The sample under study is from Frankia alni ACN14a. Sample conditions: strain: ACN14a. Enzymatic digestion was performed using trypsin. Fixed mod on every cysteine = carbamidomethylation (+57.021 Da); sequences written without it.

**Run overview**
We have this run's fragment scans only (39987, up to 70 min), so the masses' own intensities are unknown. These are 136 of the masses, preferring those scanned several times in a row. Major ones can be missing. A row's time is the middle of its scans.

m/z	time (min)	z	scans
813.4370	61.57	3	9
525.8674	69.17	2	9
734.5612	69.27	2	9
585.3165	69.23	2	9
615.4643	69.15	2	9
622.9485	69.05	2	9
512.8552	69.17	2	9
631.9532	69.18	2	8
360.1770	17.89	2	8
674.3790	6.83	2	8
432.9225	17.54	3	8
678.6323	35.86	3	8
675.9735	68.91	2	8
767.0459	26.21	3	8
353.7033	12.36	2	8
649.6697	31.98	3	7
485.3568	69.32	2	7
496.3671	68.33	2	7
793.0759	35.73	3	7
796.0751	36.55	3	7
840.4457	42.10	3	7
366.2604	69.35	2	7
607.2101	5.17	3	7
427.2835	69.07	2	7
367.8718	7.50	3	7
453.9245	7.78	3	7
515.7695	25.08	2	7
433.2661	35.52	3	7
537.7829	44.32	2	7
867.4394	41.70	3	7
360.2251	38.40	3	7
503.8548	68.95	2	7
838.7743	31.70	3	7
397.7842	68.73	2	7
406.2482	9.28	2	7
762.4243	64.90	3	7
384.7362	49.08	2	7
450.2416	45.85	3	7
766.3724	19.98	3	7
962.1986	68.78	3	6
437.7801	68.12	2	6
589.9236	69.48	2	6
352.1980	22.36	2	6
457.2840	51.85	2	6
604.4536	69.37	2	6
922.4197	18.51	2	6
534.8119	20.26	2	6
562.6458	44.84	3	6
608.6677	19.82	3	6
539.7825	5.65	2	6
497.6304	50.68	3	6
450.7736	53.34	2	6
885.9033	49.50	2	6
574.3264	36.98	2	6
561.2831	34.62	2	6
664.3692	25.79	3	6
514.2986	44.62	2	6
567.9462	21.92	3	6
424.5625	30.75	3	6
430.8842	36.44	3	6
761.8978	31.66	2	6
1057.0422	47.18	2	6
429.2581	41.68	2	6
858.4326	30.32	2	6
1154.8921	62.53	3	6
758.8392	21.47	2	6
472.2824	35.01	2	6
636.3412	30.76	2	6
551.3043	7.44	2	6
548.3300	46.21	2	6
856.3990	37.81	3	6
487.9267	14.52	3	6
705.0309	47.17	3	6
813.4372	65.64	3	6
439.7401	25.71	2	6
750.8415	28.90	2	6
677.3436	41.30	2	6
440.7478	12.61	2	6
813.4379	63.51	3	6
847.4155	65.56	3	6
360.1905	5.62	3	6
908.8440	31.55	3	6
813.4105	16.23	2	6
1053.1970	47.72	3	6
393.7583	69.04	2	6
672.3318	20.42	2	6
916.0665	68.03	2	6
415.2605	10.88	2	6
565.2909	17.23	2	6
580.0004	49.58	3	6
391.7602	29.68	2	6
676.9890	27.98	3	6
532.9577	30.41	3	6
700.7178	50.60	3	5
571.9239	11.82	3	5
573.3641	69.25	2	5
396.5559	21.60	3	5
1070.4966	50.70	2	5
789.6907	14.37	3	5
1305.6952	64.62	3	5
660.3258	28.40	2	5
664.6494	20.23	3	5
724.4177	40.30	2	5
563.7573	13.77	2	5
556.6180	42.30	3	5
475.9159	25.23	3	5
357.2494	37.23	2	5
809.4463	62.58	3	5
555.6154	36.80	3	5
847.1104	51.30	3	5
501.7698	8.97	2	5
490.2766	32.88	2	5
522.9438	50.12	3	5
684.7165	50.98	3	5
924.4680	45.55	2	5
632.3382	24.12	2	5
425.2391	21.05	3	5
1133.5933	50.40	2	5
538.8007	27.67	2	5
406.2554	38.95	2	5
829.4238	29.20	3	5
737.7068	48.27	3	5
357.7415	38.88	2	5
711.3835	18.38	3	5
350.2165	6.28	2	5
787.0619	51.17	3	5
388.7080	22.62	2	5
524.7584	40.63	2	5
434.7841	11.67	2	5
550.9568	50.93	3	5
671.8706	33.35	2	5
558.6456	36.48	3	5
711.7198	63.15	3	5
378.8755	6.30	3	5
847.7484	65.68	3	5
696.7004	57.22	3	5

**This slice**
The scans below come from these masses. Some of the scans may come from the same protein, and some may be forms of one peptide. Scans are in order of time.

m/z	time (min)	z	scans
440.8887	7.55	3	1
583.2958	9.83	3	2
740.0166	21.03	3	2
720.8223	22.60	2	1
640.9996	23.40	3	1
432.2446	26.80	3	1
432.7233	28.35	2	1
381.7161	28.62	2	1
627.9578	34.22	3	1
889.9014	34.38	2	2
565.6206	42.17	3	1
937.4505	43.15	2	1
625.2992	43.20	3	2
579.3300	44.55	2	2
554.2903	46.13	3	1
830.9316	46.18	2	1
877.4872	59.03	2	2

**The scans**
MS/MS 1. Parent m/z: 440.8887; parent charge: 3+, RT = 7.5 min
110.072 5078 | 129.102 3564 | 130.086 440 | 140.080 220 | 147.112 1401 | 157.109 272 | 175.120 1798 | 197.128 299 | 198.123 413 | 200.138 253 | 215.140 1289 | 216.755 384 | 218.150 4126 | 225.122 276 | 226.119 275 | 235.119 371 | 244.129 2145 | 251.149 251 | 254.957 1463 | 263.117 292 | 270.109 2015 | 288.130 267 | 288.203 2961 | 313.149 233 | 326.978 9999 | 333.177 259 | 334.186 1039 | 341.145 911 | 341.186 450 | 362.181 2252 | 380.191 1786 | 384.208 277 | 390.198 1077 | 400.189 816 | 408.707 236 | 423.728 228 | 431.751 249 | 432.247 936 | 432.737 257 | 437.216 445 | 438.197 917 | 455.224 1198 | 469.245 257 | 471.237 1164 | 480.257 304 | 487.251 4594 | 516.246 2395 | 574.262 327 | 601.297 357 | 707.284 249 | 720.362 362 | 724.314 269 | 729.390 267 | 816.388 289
Call: ELHPDKNPGDAK
Conf.: 99%
From: Chaperone protein DnaJ (dnaJ, Q0RBC2)
Annotated peaks: 147.112 y1+ +K, 218.150 y2+ +A, 333.177 y3+ +D, 390.198 y4+ +G, 487.251 y5+ +P, 244.129 y5++, 601.297 y6+ +N, 729.390 y7+ +K, 471.237 y9++ +PD, 380.191 b3+ +ELH, 720.362 b6+ +PDK, 129.102 y1-H2O+, 130.086 y1-NH3+, 200.138 y2-H2O+, 469.245 y5-H2O+, 225.122 b2-H2O+, 362.181 b3-H2O+, 574.262 b5-H2O+, 408.707 b7-H2O++, 215.140 a2+, 235.119 int HP, 251.149 int LH, 270.109 int PGD, 341.145 int PGDA, 455.224 int PDKN, 110.072 H immonium

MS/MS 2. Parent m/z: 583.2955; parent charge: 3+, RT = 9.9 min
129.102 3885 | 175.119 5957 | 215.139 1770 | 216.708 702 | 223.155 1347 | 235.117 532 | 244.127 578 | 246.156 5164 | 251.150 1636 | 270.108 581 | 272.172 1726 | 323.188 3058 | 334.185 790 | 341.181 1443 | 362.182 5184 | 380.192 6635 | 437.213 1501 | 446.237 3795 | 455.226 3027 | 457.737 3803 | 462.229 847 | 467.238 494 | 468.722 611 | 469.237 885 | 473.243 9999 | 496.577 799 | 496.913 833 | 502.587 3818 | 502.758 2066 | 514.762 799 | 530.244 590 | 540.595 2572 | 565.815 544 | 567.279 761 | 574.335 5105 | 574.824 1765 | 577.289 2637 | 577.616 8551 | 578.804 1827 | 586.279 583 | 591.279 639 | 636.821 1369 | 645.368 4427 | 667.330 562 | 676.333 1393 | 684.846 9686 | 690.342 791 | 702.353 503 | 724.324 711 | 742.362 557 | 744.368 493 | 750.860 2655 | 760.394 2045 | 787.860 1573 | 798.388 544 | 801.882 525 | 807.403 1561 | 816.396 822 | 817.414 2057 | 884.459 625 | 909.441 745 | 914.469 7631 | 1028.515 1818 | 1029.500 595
Relative to scan 1, the neutral mass is about 427.22 Da heavier. Shared peaks include scan 1's b3+. Shifted by that mass: scan 1's y1+ to 574.335 (y5+ here), y2+ to 645.368 (y6+ here), y3+ to 760.394 (y7+ here), y4+ to 817.414 (y8+ here), y5+ to 914.469 (y9+ here).
Call: ELHPDKNPGDAKAEAR
Conf.: 99%
From: Chaperone protein DnaJ (dnaJ, Q0RBC2)
Annotated peaks: 175.119 y1+ +R, 246.156 y2+ +A, 446.237 y4+ +AE, 574.335 y5+ +K, 645.368 y6+ +A, 323.188 y6++, 760.394 y7+ +D, 817.414 y8+ +G, 914.469 y9+ +P, 457.737 y9++, 1028.515 y10+ +N, 514.762 y10++, 578.804 y11++ +K, 684.846 y13++ +PD, 502.587 y14+++ +H, 380.192 b3+ +ELH, 676.333 y13-NH3++, 744.368 y14-H2O++, 362.182 b3-H2O+, 702.353 b6-H2O+, 816.396 b7-H2O+, 215.139 a2+, 577.289 precursor-H2O+++, 577.616 precursor-NH3+++, 223.155 int LH-CO, 235.117 int HP, 244.127 int DK, 251.150 int LH, 270.108 int PGD, 341.181 int PDK, 455.226 int PDKN, 469.237 int PGDAK

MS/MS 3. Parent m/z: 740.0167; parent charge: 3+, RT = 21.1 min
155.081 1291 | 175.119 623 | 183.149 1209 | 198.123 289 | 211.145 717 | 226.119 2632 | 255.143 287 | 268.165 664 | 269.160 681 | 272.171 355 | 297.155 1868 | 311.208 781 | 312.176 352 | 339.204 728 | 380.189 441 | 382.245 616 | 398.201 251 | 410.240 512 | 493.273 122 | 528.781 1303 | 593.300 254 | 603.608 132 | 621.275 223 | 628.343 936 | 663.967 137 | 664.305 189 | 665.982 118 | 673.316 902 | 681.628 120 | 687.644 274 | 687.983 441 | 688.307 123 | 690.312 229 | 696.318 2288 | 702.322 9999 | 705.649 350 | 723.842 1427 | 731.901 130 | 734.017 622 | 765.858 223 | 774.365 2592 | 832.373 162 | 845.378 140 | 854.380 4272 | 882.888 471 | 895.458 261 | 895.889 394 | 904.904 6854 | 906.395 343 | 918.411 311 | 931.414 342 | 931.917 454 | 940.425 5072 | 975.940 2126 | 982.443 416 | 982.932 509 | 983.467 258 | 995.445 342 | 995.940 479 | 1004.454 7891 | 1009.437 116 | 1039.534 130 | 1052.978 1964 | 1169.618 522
Call: LPGAATCTTCEGSGARPGTTPR
Conf.: 99%
From: Chaperone protein DnaJ (dnaJ, Q0RBC2)
Annotated peaks: 175.119 y1+ +R, 272.171 y2+ +P, 628.343 y6+, 528.781 y11++, 593.300 y12++ +E, 673.316 y13++ +C, 723.842 y14++ +T, 774.365 y15++ +T, 854.380 y16++ +C, 904.904 y17++ +T, 940.425 y18++ +A, 975.940 y19++ +A, 1004.454 y20++ +G, 1052.978 y21++ +P, 702.322 y21+++, 211.145 b2+ +LP, 268.165 b3+ +G, 339.204 b4+ +A, 410.240 b5+ +A, 255.143 y2-NH3+, 1039.534 y11-NH3+, 765.858 y15-NH3++, 845.378 y16-H2O++, 931.414 y18-H2O++, 931.917 y18-NH3++, 995.445 y20-H2O++, 995.940 y20-NH3++, 493.273 b6-H2O+, 183.149 a2+, 311.208 a4+, 382.245 a5+, 734.017 precursor-H2O+++, 155.081 int PG, 226.119 int PGA, 297.155 int PGAA, 398.201 int PGAAT

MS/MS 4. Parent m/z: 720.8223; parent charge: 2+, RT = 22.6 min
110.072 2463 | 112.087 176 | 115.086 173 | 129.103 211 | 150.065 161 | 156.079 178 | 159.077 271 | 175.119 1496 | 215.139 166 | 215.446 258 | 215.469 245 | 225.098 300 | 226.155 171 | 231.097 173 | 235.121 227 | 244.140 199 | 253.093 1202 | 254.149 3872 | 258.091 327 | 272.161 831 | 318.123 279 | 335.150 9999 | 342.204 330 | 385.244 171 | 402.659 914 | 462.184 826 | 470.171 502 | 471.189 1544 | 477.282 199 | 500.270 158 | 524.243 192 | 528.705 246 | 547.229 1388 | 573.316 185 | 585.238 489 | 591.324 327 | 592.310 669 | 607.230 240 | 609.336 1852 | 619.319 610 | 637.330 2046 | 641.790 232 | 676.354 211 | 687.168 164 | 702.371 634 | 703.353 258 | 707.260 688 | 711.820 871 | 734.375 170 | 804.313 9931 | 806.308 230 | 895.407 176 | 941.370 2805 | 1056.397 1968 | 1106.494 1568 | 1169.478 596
Call: GTLIDHPCPDCR
Conf.: 99%
From: Chaperone protein DnaJ (dnaJ, Q0RBC2)
Annotated peaks: 175.119 y1+ +R, 335.150 y2+ +C, 547.229 y4+ +PD, 707.260 y5+ +C, 804.313 y6+ +P, 402.659 y6++, 941.370 y7+ +H, 471.189 y7++, 1056.397 y8+ +D, 528.705 y8++, 1169.478 y9+ +I, 585.238 y9++, 641.790 y10++ +L, 159.077 b2+ +GT, 272.161 b3+ +L, 385.244 b4+ +I, 500.270 b5+ +D, 637.330 b6+ +H, 734.375 b7+ +P, 1106.494 b10+ +CPD, 318.123 y2-NH3+, 462.184 y7-H2O++, 254.149 b3-H2O+, 619.319 b6-H2O+, 609.336 a6+, 711.820 precursor-H2O++, 215.139 int TL, 225.098 int DH-CO, 235.121 int HP, 253.093 int DH, 258.091 int PC, 342.204 int LID, 470.171 int PCPD, 110.072 H immonium, 112.087 R-NH3 immonium

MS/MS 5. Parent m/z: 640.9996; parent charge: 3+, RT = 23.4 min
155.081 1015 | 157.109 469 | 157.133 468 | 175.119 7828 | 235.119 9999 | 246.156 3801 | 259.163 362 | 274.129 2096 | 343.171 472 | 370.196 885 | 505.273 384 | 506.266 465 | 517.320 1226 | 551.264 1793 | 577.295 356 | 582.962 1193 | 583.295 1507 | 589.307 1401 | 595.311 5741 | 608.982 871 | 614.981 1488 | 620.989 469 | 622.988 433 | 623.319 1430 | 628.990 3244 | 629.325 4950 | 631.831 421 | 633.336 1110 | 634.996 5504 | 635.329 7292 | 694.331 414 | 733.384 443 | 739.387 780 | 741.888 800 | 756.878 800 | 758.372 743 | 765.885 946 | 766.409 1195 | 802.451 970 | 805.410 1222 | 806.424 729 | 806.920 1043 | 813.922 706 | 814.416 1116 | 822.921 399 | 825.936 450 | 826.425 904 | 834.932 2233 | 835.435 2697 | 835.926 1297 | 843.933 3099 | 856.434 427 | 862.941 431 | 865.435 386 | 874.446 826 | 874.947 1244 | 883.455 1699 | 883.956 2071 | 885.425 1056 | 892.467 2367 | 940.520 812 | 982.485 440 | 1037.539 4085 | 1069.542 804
Call: HPGFGGTPRPDGIDSVRR
Conf.: 90%
From: Hydrolase (FRAAL0572, Q0RT55)
Annotated peaks: 175.119 y1+ +R, 517.320 y4+ +SVR, 259.163 y4++, 802.451 y7+ +GID, 741.888 y14++, 843.933 y16++ +GF, 892.467 y17++ +P, 595.311 y17+++, 235.119 b2+ +HP, 157.109 y1-H2O+, 733.384 y14-NH3++, 806.424 y15-H2O++, 806.920 y15-NH3++, 834.932 y16-H2O++, 883.455 y17-H2O++, 883.956 y17-NH3++, 274.129 b3-H2O+, 551.264 b11-H2O++, 634.996 precursor-H2O+++, 155.081 int PG, 635.329 precursor-H2O+++ M+1, 835.435 y16-H2O++ M+1

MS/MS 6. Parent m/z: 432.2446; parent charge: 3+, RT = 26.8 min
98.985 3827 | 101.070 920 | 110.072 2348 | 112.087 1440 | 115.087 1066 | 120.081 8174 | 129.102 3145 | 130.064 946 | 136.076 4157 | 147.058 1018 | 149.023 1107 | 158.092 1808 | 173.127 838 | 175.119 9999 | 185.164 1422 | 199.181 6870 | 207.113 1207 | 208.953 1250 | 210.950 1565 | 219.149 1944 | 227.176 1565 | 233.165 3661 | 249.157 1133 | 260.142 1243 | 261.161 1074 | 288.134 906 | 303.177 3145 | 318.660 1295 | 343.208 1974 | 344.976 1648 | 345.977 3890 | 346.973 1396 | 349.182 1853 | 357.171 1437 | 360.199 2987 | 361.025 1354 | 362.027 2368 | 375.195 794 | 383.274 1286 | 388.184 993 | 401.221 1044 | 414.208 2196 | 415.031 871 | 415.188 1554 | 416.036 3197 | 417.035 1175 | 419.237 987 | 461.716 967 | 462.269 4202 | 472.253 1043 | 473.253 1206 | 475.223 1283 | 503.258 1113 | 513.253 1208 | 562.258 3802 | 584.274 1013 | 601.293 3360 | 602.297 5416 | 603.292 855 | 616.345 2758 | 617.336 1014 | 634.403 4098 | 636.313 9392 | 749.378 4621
Call: IRIPPGVSDGQR
Conf.: 99%
From: Chaperone protein DnaJ (dnaJ, Q0RBC2)
Annotated peaks: 175.119 y1+ +R, 303.177 y2+ +Q, 360.199 y3+ +G, 475.223 y4+ +D, 562.258 y5+ +S, 383.274 b3+ +IRI, 634.403 b6+ +PPG, 158.092 y1-NH3+, 101.070 Q immonium, 112.087 R-NH3 immonium

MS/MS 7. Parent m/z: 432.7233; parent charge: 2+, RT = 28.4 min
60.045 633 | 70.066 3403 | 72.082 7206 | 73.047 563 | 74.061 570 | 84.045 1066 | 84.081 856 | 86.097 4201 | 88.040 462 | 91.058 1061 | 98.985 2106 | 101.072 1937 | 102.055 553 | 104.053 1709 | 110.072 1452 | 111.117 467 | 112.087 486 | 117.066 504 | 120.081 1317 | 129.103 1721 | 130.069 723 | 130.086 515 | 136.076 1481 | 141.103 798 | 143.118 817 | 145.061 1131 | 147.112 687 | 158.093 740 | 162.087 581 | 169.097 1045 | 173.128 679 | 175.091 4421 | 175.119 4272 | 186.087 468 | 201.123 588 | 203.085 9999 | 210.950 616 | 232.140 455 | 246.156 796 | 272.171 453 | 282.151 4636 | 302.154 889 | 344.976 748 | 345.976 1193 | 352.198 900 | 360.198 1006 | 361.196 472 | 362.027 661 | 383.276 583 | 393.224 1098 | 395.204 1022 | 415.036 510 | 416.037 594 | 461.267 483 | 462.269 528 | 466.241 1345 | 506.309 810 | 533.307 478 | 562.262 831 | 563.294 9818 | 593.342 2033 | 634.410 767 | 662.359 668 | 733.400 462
Call: MAVPAYGR
Conf.: 98%
From: Hydrolase (FRAAL0572, Q0RT55)
Annotated peaks: 175.119 y1+ +R, 232.140 y2+ +G, 395.204 y3+ +Y, 466.241 y4+ +A, 563.294 y5+ +P, 282.151 y5++, 662.359 y6+ +V, 733.400 y7+ +A, 203.085 b2+ +MA, 302.154 b3+ +V, 158.093 y1-NH3+, 175.091 a2+, 141.103 int PA-CO, 169.097 int PA, 70.066 P immonium, 72.082 V immonium, 104.053 M immonium, 112.087 R-NH3 immonium, 136.076 Y immonium

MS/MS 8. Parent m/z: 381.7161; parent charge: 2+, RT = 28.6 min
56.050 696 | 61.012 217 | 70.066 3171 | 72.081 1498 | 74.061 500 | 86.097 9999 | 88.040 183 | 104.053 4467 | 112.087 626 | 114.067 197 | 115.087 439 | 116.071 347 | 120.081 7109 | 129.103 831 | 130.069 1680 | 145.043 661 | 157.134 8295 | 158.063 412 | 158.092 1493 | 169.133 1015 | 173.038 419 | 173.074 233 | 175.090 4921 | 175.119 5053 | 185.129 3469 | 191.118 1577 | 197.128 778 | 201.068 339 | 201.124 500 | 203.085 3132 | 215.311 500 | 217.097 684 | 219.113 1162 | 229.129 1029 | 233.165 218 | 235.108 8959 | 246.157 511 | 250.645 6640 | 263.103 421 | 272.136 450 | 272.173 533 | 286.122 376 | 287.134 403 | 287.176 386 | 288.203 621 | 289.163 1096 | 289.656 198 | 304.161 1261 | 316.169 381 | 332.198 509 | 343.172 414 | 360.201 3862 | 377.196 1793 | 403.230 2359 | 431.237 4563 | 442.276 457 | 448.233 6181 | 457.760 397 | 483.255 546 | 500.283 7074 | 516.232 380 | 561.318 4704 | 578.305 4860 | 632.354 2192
Call: ALFAAGGR
Conf.: 99%
From: Chaperone protein DnaJ (dnaJ, Q0RBC2)
Annotated peaks: 175.119 y1+ +R, 289.163 y3+ +GG, 360.201 y4+ +A, 431.237 y5+ +A, 578.305 y6+ +F, 289.656 y6++, 185.129 b2+ +AL, 332.198 b3+ +F, 403.230 b4+ +A, 158.092 y1-NH3+, 272.136 y3-NH3+, 343.172 y4-NH3+, 157.134 a2+, 191.118 int FA-CO, 219.113 int FA, 86.097 L/I immonium, 112.087 R-NH3 immonium, 120.081 F immonium

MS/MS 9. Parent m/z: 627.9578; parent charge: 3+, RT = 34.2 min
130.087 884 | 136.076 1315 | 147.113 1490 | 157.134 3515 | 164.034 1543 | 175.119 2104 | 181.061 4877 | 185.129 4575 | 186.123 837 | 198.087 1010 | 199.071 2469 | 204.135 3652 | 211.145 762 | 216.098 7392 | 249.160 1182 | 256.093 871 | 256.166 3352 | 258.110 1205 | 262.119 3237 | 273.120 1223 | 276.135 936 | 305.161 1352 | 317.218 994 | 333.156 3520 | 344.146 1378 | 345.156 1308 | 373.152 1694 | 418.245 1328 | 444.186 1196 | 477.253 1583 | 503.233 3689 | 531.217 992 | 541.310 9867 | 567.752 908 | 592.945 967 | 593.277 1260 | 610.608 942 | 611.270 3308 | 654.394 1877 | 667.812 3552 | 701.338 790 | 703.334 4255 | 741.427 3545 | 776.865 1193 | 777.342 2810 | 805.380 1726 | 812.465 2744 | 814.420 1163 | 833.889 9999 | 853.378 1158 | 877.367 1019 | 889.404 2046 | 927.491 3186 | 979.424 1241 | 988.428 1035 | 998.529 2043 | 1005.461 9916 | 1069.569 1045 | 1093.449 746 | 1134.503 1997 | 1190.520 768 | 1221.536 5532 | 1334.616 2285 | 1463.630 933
Call: SQGGFALSEPCRDCLGK
Conf.: 99%
From: Chaperone protein DnaJ (dnaJ, Q0RBC2)
Annotated peaks: 147.113 y1+ +K, 204.135 y2+ +G, 317.218 y3+ +L, 477.253 y4+ +C, 1005.461 y8+, 503.233 y8++, 567.752 y9++ +E, 1221.536 y10+ +S, 611.270 y10++, 1334.616 y11+ +L, 667.812 y11++, 703.334 y12++ +A, 776.865 y13++ +F, 805.380 y14++ +G, 833.889 y15++ +G, 216.098 b2+ +SQ, 273.120 b3+ +G, 1134.503 b11+, 130.087 y1-NH3+, 186.123 y2-H2O+, 988.428 y8-NH3+, 889.404 y16-NH3++, 198.087 b2-H2O+, 199.071 b2-NH3+, 256.093 b3-NH3+, 531.217 b6-NH3+, 262.119 int GGF, 276.135 int GFA, 333.156 int GGFA
Another precursor seems to contribute: ALAADASLPPATR, 2+, precursor 627.35. Ions: 175.119 y1+, 185.129 b2+, 256.166 b3+, 541.310 y5+, 654.394 y6+, 741.427 y7+, 812.465 y8+, 927.491 y9+, 998.529 y10+, 1069.569 y11+

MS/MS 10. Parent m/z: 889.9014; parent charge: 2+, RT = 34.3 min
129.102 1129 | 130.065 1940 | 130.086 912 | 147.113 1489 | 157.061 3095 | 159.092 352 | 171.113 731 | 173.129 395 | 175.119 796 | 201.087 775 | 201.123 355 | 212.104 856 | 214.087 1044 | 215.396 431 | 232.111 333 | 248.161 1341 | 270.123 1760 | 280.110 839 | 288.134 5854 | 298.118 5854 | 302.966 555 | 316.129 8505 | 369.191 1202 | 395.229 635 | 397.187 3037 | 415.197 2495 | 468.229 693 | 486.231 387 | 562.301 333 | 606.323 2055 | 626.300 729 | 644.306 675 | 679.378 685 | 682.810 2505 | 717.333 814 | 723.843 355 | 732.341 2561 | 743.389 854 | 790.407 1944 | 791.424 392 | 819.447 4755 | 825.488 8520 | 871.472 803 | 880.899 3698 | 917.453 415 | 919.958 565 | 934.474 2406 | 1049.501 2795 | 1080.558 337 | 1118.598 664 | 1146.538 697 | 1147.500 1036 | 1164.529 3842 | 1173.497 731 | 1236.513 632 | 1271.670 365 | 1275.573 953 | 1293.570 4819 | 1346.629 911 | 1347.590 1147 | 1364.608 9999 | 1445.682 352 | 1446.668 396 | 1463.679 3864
Call: unassigned

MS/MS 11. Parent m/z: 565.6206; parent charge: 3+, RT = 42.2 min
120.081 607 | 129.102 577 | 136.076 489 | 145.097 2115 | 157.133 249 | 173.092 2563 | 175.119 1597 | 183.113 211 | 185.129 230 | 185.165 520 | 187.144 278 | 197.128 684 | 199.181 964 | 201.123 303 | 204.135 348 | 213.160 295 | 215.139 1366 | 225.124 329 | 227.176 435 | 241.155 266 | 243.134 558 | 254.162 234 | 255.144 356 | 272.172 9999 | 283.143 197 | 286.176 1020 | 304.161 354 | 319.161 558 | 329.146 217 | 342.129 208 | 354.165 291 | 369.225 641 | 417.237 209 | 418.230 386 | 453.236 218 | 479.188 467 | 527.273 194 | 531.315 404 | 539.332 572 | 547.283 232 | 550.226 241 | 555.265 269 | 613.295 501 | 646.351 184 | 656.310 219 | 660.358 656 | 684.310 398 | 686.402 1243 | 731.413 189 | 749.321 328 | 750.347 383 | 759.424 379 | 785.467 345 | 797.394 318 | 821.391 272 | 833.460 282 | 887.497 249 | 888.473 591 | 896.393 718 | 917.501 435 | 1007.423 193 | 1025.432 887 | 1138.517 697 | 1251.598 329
Call: TALLEFAQAHPEDPR
Conf.: 99%
From: Chaperone protein DnaJ (dnaJ, Q0RBC2)
Annotated peaks: 175.119 y1+ +R, 272.172 y2+ +P, 613.295 y5+ +PED, 750.347 y6+ +H, 821.391 y7+ +A, 173.092 b2+ +TA, 286.176 b3+ +L, 254.162 y2-H2O+, 255.144 y2-NH3+, 145.097 a2+, 157.133 int AL-CO, 185.129 int AL, 199.181 int LL-CO, 215.139 int LE-CO, 225.124 int LE-H2O, 227.176 int LL, 243.134 int LE, 342.129 int PED, 479.188 int HPED, 120.081 F immonium
Another precursor seems to contribute: TGSTVFGLPPR, 2+, precursor 566.31. Ions: 369.225 y3+, 539.332 y5+, 686.402 y6+, 785.467 y7+

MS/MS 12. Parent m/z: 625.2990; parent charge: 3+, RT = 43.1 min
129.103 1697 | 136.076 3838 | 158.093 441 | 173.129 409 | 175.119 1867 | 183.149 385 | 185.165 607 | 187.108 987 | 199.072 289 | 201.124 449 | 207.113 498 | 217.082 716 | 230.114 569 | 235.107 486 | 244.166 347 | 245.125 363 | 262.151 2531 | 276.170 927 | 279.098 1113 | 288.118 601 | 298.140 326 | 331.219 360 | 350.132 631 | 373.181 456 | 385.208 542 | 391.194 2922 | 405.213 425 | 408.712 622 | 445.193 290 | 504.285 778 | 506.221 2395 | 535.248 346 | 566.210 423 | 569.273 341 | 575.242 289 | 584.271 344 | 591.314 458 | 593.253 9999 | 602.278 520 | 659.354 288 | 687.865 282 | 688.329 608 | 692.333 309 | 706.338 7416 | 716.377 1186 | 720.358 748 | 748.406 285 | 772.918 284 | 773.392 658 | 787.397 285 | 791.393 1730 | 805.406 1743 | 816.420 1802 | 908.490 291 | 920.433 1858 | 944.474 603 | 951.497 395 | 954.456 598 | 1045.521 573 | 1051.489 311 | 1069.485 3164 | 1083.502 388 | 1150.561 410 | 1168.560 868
Call: FKEVSEAYDVLSDESR
Conf.: 98%
From: Chaperone protein DnaJ (dnaJ, Q0RBC2)
Annotated peaks: 175.119 y1+ +R, 262.151 y2+ +S, 391.194 y3+ +E, 506.221 y4+ +D, 593.253 y5+ +S, 706.338 y6+ +L, 805.406 y7+ +V, 920.433 y8+ +D, 1083.502 y9+ +Y, 276.170 b2+ +FK, 405.213 b3+ +E, 504.285 b4+ +V, 591.314 b5+ +S, 720.358 b6+ +E, 791.393 b7+ +A, 954.456 b8+ +Y, 1069.485 b9+ +D, 535.248 b9++, 1168.560 b10+ +V, 158.093 y1-NH3+, 245.125 y2-NH3+, 373.181 y3-H2O+, 575.242 y5-H2O+, 688.329 y6-H2O+, 787.397 y7-H2O+, 173.129 int LS-CO, 187.108 int VS, 199.072 int SE-H2O, 201.124 int LS, 207.113 int AY-CO, 217.082 int SE, 235.107 int AY, 279.098 int YD, 288.118 int SEA, 350.132 int AYD, 445.193 int EVSE, 136.076 Y immonium

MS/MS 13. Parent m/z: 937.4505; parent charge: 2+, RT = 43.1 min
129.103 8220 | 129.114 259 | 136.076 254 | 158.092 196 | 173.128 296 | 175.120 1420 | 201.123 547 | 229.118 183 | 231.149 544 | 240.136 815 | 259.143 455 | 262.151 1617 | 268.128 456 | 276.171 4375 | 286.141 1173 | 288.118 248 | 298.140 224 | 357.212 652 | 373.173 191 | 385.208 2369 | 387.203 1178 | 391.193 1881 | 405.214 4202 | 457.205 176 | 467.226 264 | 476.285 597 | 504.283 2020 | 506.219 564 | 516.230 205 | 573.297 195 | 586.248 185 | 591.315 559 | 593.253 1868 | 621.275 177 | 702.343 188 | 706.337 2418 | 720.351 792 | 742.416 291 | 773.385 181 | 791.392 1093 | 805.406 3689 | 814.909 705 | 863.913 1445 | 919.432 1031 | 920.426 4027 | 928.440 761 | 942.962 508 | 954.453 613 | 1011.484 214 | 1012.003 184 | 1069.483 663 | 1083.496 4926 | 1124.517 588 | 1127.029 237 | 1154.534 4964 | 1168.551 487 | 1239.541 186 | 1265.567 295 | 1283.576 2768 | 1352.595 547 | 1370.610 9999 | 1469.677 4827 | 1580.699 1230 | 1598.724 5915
The same neutral mass as scan 12, at another charge and at about the same time. Recurring here: scan 12's y2+, y3+, y4+, y5+, y6+, y7+, y8+ and y9+.
Call: FKEVSEAYDVLSDESR
Conf.: 90%
From: Chaperone protein DnaJ (dnaJ, Q0RBC2)
Annotated peaks: 175.120 y1+ +R, 262.151 y2+ +S, 391.193 y3+ +E, 506.219 y4+ +D, 593.253 y5+ +S, 706.337 y6+ +L, 805.406 y7+ +V, 920.426 y8+ +D, 1083.496 y9+ +Y, 1154.534 y10+ +A, 1283.576 y11+ +E, 1370.610 y12+ +S, 1469.677 y13+ +V, 1598.724 y14+ +E, 863.913 y15++ +K, 276.171 b2+ +FK, 405.214 b3+ +E, 504.283 b4+ +V, 591.315 b5+ +S, 720.351 b6+ +E, 791.392 b7+ +A, 954.453 b8+ +Y, 1069.483 b9+ +D, 1168.551 b10+ +V, 158.092 y1-NH3+, 1265.567 y11-H2O+, 1352.595 y12-H2O+, 1580.699 y14-H2O+, 259.143 b2-NH3+, 387.203 b3-H2O+, 573.297 b5-H2O+, 702.343 b6-H2O+, 773.385 b7-H2O+, 476.285 a4+, 928.440 precursor-H2O++, 173.128 int LS-CO, 201.123 int LS, 229.118 int EV, 288.118 int SEA, 357.212 int KEV, 129.114 R immonium, 136.076 Y immonium

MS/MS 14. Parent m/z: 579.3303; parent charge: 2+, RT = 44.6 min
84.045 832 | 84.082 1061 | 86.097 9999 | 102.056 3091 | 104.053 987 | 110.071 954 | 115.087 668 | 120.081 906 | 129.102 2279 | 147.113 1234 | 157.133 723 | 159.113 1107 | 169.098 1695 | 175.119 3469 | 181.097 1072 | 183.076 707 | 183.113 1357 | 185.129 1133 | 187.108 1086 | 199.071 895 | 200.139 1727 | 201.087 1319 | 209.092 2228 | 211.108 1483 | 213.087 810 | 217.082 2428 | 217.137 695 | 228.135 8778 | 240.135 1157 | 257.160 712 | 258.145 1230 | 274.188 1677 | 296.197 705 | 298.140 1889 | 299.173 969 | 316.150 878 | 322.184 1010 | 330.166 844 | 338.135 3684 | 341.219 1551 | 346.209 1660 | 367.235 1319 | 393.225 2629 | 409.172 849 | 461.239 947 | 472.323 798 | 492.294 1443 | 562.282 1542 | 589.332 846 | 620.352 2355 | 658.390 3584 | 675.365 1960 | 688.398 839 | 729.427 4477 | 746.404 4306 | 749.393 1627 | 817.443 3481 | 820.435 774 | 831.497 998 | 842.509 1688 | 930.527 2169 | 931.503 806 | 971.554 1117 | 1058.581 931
Call: INLAALTDAQK
Conf.: 99%
From: Hydrolase (FRAAL0572, Q0RT55)
Annotated peaks: 147.113 y1+ +K, 346.209 y3+ +AQ, 461.239 y4+ +D, 562.282 y5+ +T, 675.365 y6+ +L, 746.404 y7+ +A, 817.443 y8+ +A, 930.527 y9+ +L, 228.135 b2+ +IN, 341.219 b3+ +L, 129.102 y1-H2O+, 257.160 y2-H2O+, 258.145 y2-NH3+, 211.108 b2-NH3+, 200.139 a2+, 299.173 int NLA, 330.166 int LTD, 84.045 Q-NH3 immonium, 84.082 K-NH3 immonium, 86.097 L/I immonium
Another precursor seems to contribute: VSELAGEILAR, 2+, precursor 579.33. Ions: 175.119 y1+, 187.108 b2+, 316.150 b3+, 472.323 y4+, 658.390 y6+, 729.427 y7+, 842.509 y8+, 971.554 y9+, 1058.581 y10+

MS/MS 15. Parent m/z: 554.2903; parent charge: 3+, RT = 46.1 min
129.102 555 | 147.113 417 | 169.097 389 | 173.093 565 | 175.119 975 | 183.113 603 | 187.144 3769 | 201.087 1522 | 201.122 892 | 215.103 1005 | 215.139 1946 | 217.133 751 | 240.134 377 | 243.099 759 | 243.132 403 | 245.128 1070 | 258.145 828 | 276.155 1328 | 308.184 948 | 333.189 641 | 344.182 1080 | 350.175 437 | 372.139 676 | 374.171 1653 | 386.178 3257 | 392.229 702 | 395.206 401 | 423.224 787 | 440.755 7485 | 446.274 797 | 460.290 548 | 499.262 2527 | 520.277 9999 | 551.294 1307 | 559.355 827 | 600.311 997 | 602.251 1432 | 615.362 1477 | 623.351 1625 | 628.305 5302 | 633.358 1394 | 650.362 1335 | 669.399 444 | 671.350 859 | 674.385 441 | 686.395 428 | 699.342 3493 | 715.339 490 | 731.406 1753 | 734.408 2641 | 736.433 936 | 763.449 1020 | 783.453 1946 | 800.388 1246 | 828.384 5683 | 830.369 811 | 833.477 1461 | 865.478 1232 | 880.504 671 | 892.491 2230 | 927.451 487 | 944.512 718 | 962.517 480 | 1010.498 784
Call: RGGDIEAEVTIPFEK
Conf.: 99%
From: Chaperone protein DnaJ (dnaJ, Q0RBC2)
Annotated peaks: 147.113 y1+ +K, 276.155 y2+ +E, 423.224 y3+ +F, 520.277 y4+ +P, 633.358 y5+ +I, 734.408 y6+ +T, 833.477 y7+ +V, 962.517 y8+ +E, 386.178 b4+, 499.262 b5+ +I, 628.305 b6+ +E, 699.342 b7+ +A, 350.175 b7++, 828.384 b8+ +E, 927.451 b9+ +V, 129.102 y1-H2O+, 258.145 y2-H2O+, 944.512 y8-H2O+, 1010.498 b10-H2O+, 600.311 a6+, 671.350 a7+, 800.388 a8+, 173.093 int EA-CO, 183.113 int VT-H2O, 201.087 int EA, 201.122 int VT, 217.133 int PF-CO, 243.132 int IE, 245.128 int PF, 374.171 int PFE
Another precursor seems to contribute: TLEIVGVGYR, 2+, precursor 553.81. Ions: 175.119 y1+, 215.139 b2+, 344.182 b3+, 395.206 y3+, 551.294 y5+, 650.362 y6+, 763.449 y7+, 892.491 y8+

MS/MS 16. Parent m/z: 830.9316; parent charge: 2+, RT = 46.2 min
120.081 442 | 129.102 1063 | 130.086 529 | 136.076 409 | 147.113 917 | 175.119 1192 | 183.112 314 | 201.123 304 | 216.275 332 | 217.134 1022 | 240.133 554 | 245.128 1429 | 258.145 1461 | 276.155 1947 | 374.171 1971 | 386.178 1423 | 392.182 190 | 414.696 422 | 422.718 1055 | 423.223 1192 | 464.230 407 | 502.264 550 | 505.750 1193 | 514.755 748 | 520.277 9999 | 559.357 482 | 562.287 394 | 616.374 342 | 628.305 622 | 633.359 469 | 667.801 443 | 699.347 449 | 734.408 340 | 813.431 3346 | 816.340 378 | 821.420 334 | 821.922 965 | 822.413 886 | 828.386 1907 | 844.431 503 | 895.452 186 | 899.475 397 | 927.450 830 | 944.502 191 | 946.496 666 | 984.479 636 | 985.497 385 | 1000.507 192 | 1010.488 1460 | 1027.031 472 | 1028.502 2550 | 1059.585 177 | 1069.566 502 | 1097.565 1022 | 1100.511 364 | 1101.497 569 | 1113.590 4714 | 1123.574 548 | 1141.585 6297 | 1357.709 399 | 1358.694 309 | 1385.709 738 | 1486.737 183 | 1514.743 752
The same neutral mass as scan 15, at another charge and at about the same time. Shared peaks include that scan's b8+, b9+, y1+, y2+, y3+, y4+, y5+ and y6+.
Call: RGGDIEAEVTIPFEK
Conf.: 99%
From: Chaperone protein DnaJ (dnaJ, Q0RBC2)
Annotated peaks: 147.113 y1+ +K, 276.155 y2+ +E, 423.223 y3+ +F, 520.277 y4+ +P, 633.359 y5+ +I, 734.408 y6+ +T, 386.178 b4+, 628.305 b6+ +IE, 699.347 b7+ +A, 828.386 b8+ +E, 414.696 b8++, 927.450 b9+ +V, 464.230 b9++, 1028.502 b10+ +T, 514.755 b10++, 1141.585 b11+ +I, 1385.709 b13+ +PF, 1514.743 b14+ +E, 129.102 y1-H2O+, 130.086 y1-NH3+, 258.145 y2-H2O+, 502.264 y4-H2O+, 944.502 y8-H2O+, 1486.737 y14-H2O+, 1010.488 b10-H2O+, 505.750 b10-H2O++, 1123.574 b11-H2O+, 562.287 b11-H2O++, 1000.507 a10+, 1113.590 a11+, 1357.709 a13+, 821.922 precursor-H2O++, 822.413 precursor-NH3++, 183.112 int VT-H2O, 201.123 int VT, 217.134 int PF-CO, 245.128 int PF, 374.171 int PFE, 120.081 F immonium

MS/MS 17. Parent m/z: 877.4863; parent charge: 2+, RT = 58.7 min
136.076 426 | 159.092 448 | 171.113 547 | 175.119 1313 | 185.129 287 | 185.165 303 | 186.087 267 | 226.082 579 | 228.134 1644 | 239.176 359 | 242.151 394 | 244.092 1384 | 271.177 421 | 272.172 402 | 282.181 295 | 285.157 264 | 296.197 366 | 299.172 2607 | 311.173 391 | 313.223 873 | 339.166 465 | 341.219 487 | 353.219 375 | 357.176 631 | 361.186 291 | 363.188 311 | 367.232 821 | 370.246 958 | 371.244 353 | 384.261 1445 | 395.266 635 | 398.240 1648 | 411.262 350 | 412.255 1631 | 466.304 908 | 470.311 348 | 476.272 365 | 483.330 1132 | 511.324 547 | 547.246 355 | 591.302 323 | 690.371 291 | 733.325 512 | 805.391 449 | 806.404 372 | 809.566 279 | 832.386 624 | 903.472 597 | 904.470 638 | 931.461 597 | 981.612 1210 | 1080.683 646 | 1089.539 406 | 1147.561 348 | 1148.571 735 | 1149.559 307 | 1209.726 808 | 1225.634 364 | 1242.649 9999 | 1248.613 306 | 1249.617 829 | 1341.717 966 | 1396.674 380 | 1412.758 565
Call: LGGLAVPTLVVWGEADR isolated at M+1
Conf.: 99%
From: Hydrolase (FRAAL0572, Q0RT55)
Annotated peaks: 175.119 y1+ +R, 361.186 y3+ +AD, 547.246 y5+ +GE, 733.325 y6+ +W, 832.386 y7+ +V, 931.461 y8+ +V, 1242.649 y11+ +PTL, 1341.717 y12+ +V, 1412.758 y13+ +A, 171.113 b2+ +LG, 228.134 b3+ +G, 341.219 b4+ +L, 412.255 b5+ +A, 511.324 b6+ +V, 1225.634 y11-NH3+, 313.223 a4+, 384.261 a5+, 483.330 a6+, 185.129 int LA, 242.151 int GLA, 299.172 int GGLA, 411.262 int VPTL, 159.092 W immonium

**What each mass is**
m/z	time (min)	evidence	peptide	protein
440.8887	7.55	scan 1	ELHPDKNPGDAK	dnaJ
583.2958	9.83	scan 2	ELHPDKNPGDAKAEAR	dnaJ
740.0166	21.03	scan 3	LPGAATCTTCEGSGARPGTTPR	dnaJ
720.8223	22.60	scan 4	GTLIDHPCPDCR	dnaJ
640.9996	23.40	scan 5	HPGFGGTPRPDGIDSVRR	Hydrolase (Q0RT55)
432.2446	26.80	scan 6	IRIPPGVSDGQR	dnaJ
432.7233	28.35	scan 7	MAVPAYGR	Hydrolase (Q0RT55)
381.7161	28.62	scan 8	ALFAAGGR	dnaJ
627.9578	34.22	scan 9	SQGGFALSEPCRDCLGK	dnaJ
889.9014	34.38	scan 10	unassigned	-
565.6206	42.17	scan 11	TALLEFAQAHPEDPR	dnaJ
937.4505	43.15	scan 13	FKEVSEAYDVLSDESR	dnaJ
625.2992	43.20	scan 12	FKEVSEAYDVLSDESR	dnaJ
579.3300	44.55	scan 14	INLAALTDAQK	Hydrolase (Q0RT55)
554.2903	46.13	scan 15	RGGDIEAEVTIPFEK	dnaJ
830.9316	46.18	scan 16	RGGDIEAEVTIPFEK	dnaJ
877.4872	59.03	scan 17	LGGLAVPTLVVWGEADR isolated at M+1	Hydrolase (Q0RT55)

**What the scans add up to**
- Scans 1, 2, 3, 4, 6, 8, 9, 11, 12, 13, 15 and 16: 10 peptides of Chaperone protein DnaJ (dnaJ, Q0RBC2). These scans cover residues 36-67, 76-83, 148-162, 173-194, 208-236, 247-258 and 374-388 of its 399 residues.
- Scans 5, 7, 14 and 17: 4 peptides of Hydrolase (FRAAL0572, Q0RT55). These scans cover residues 53-70, 152-162 and 189-213 of its 261 residues.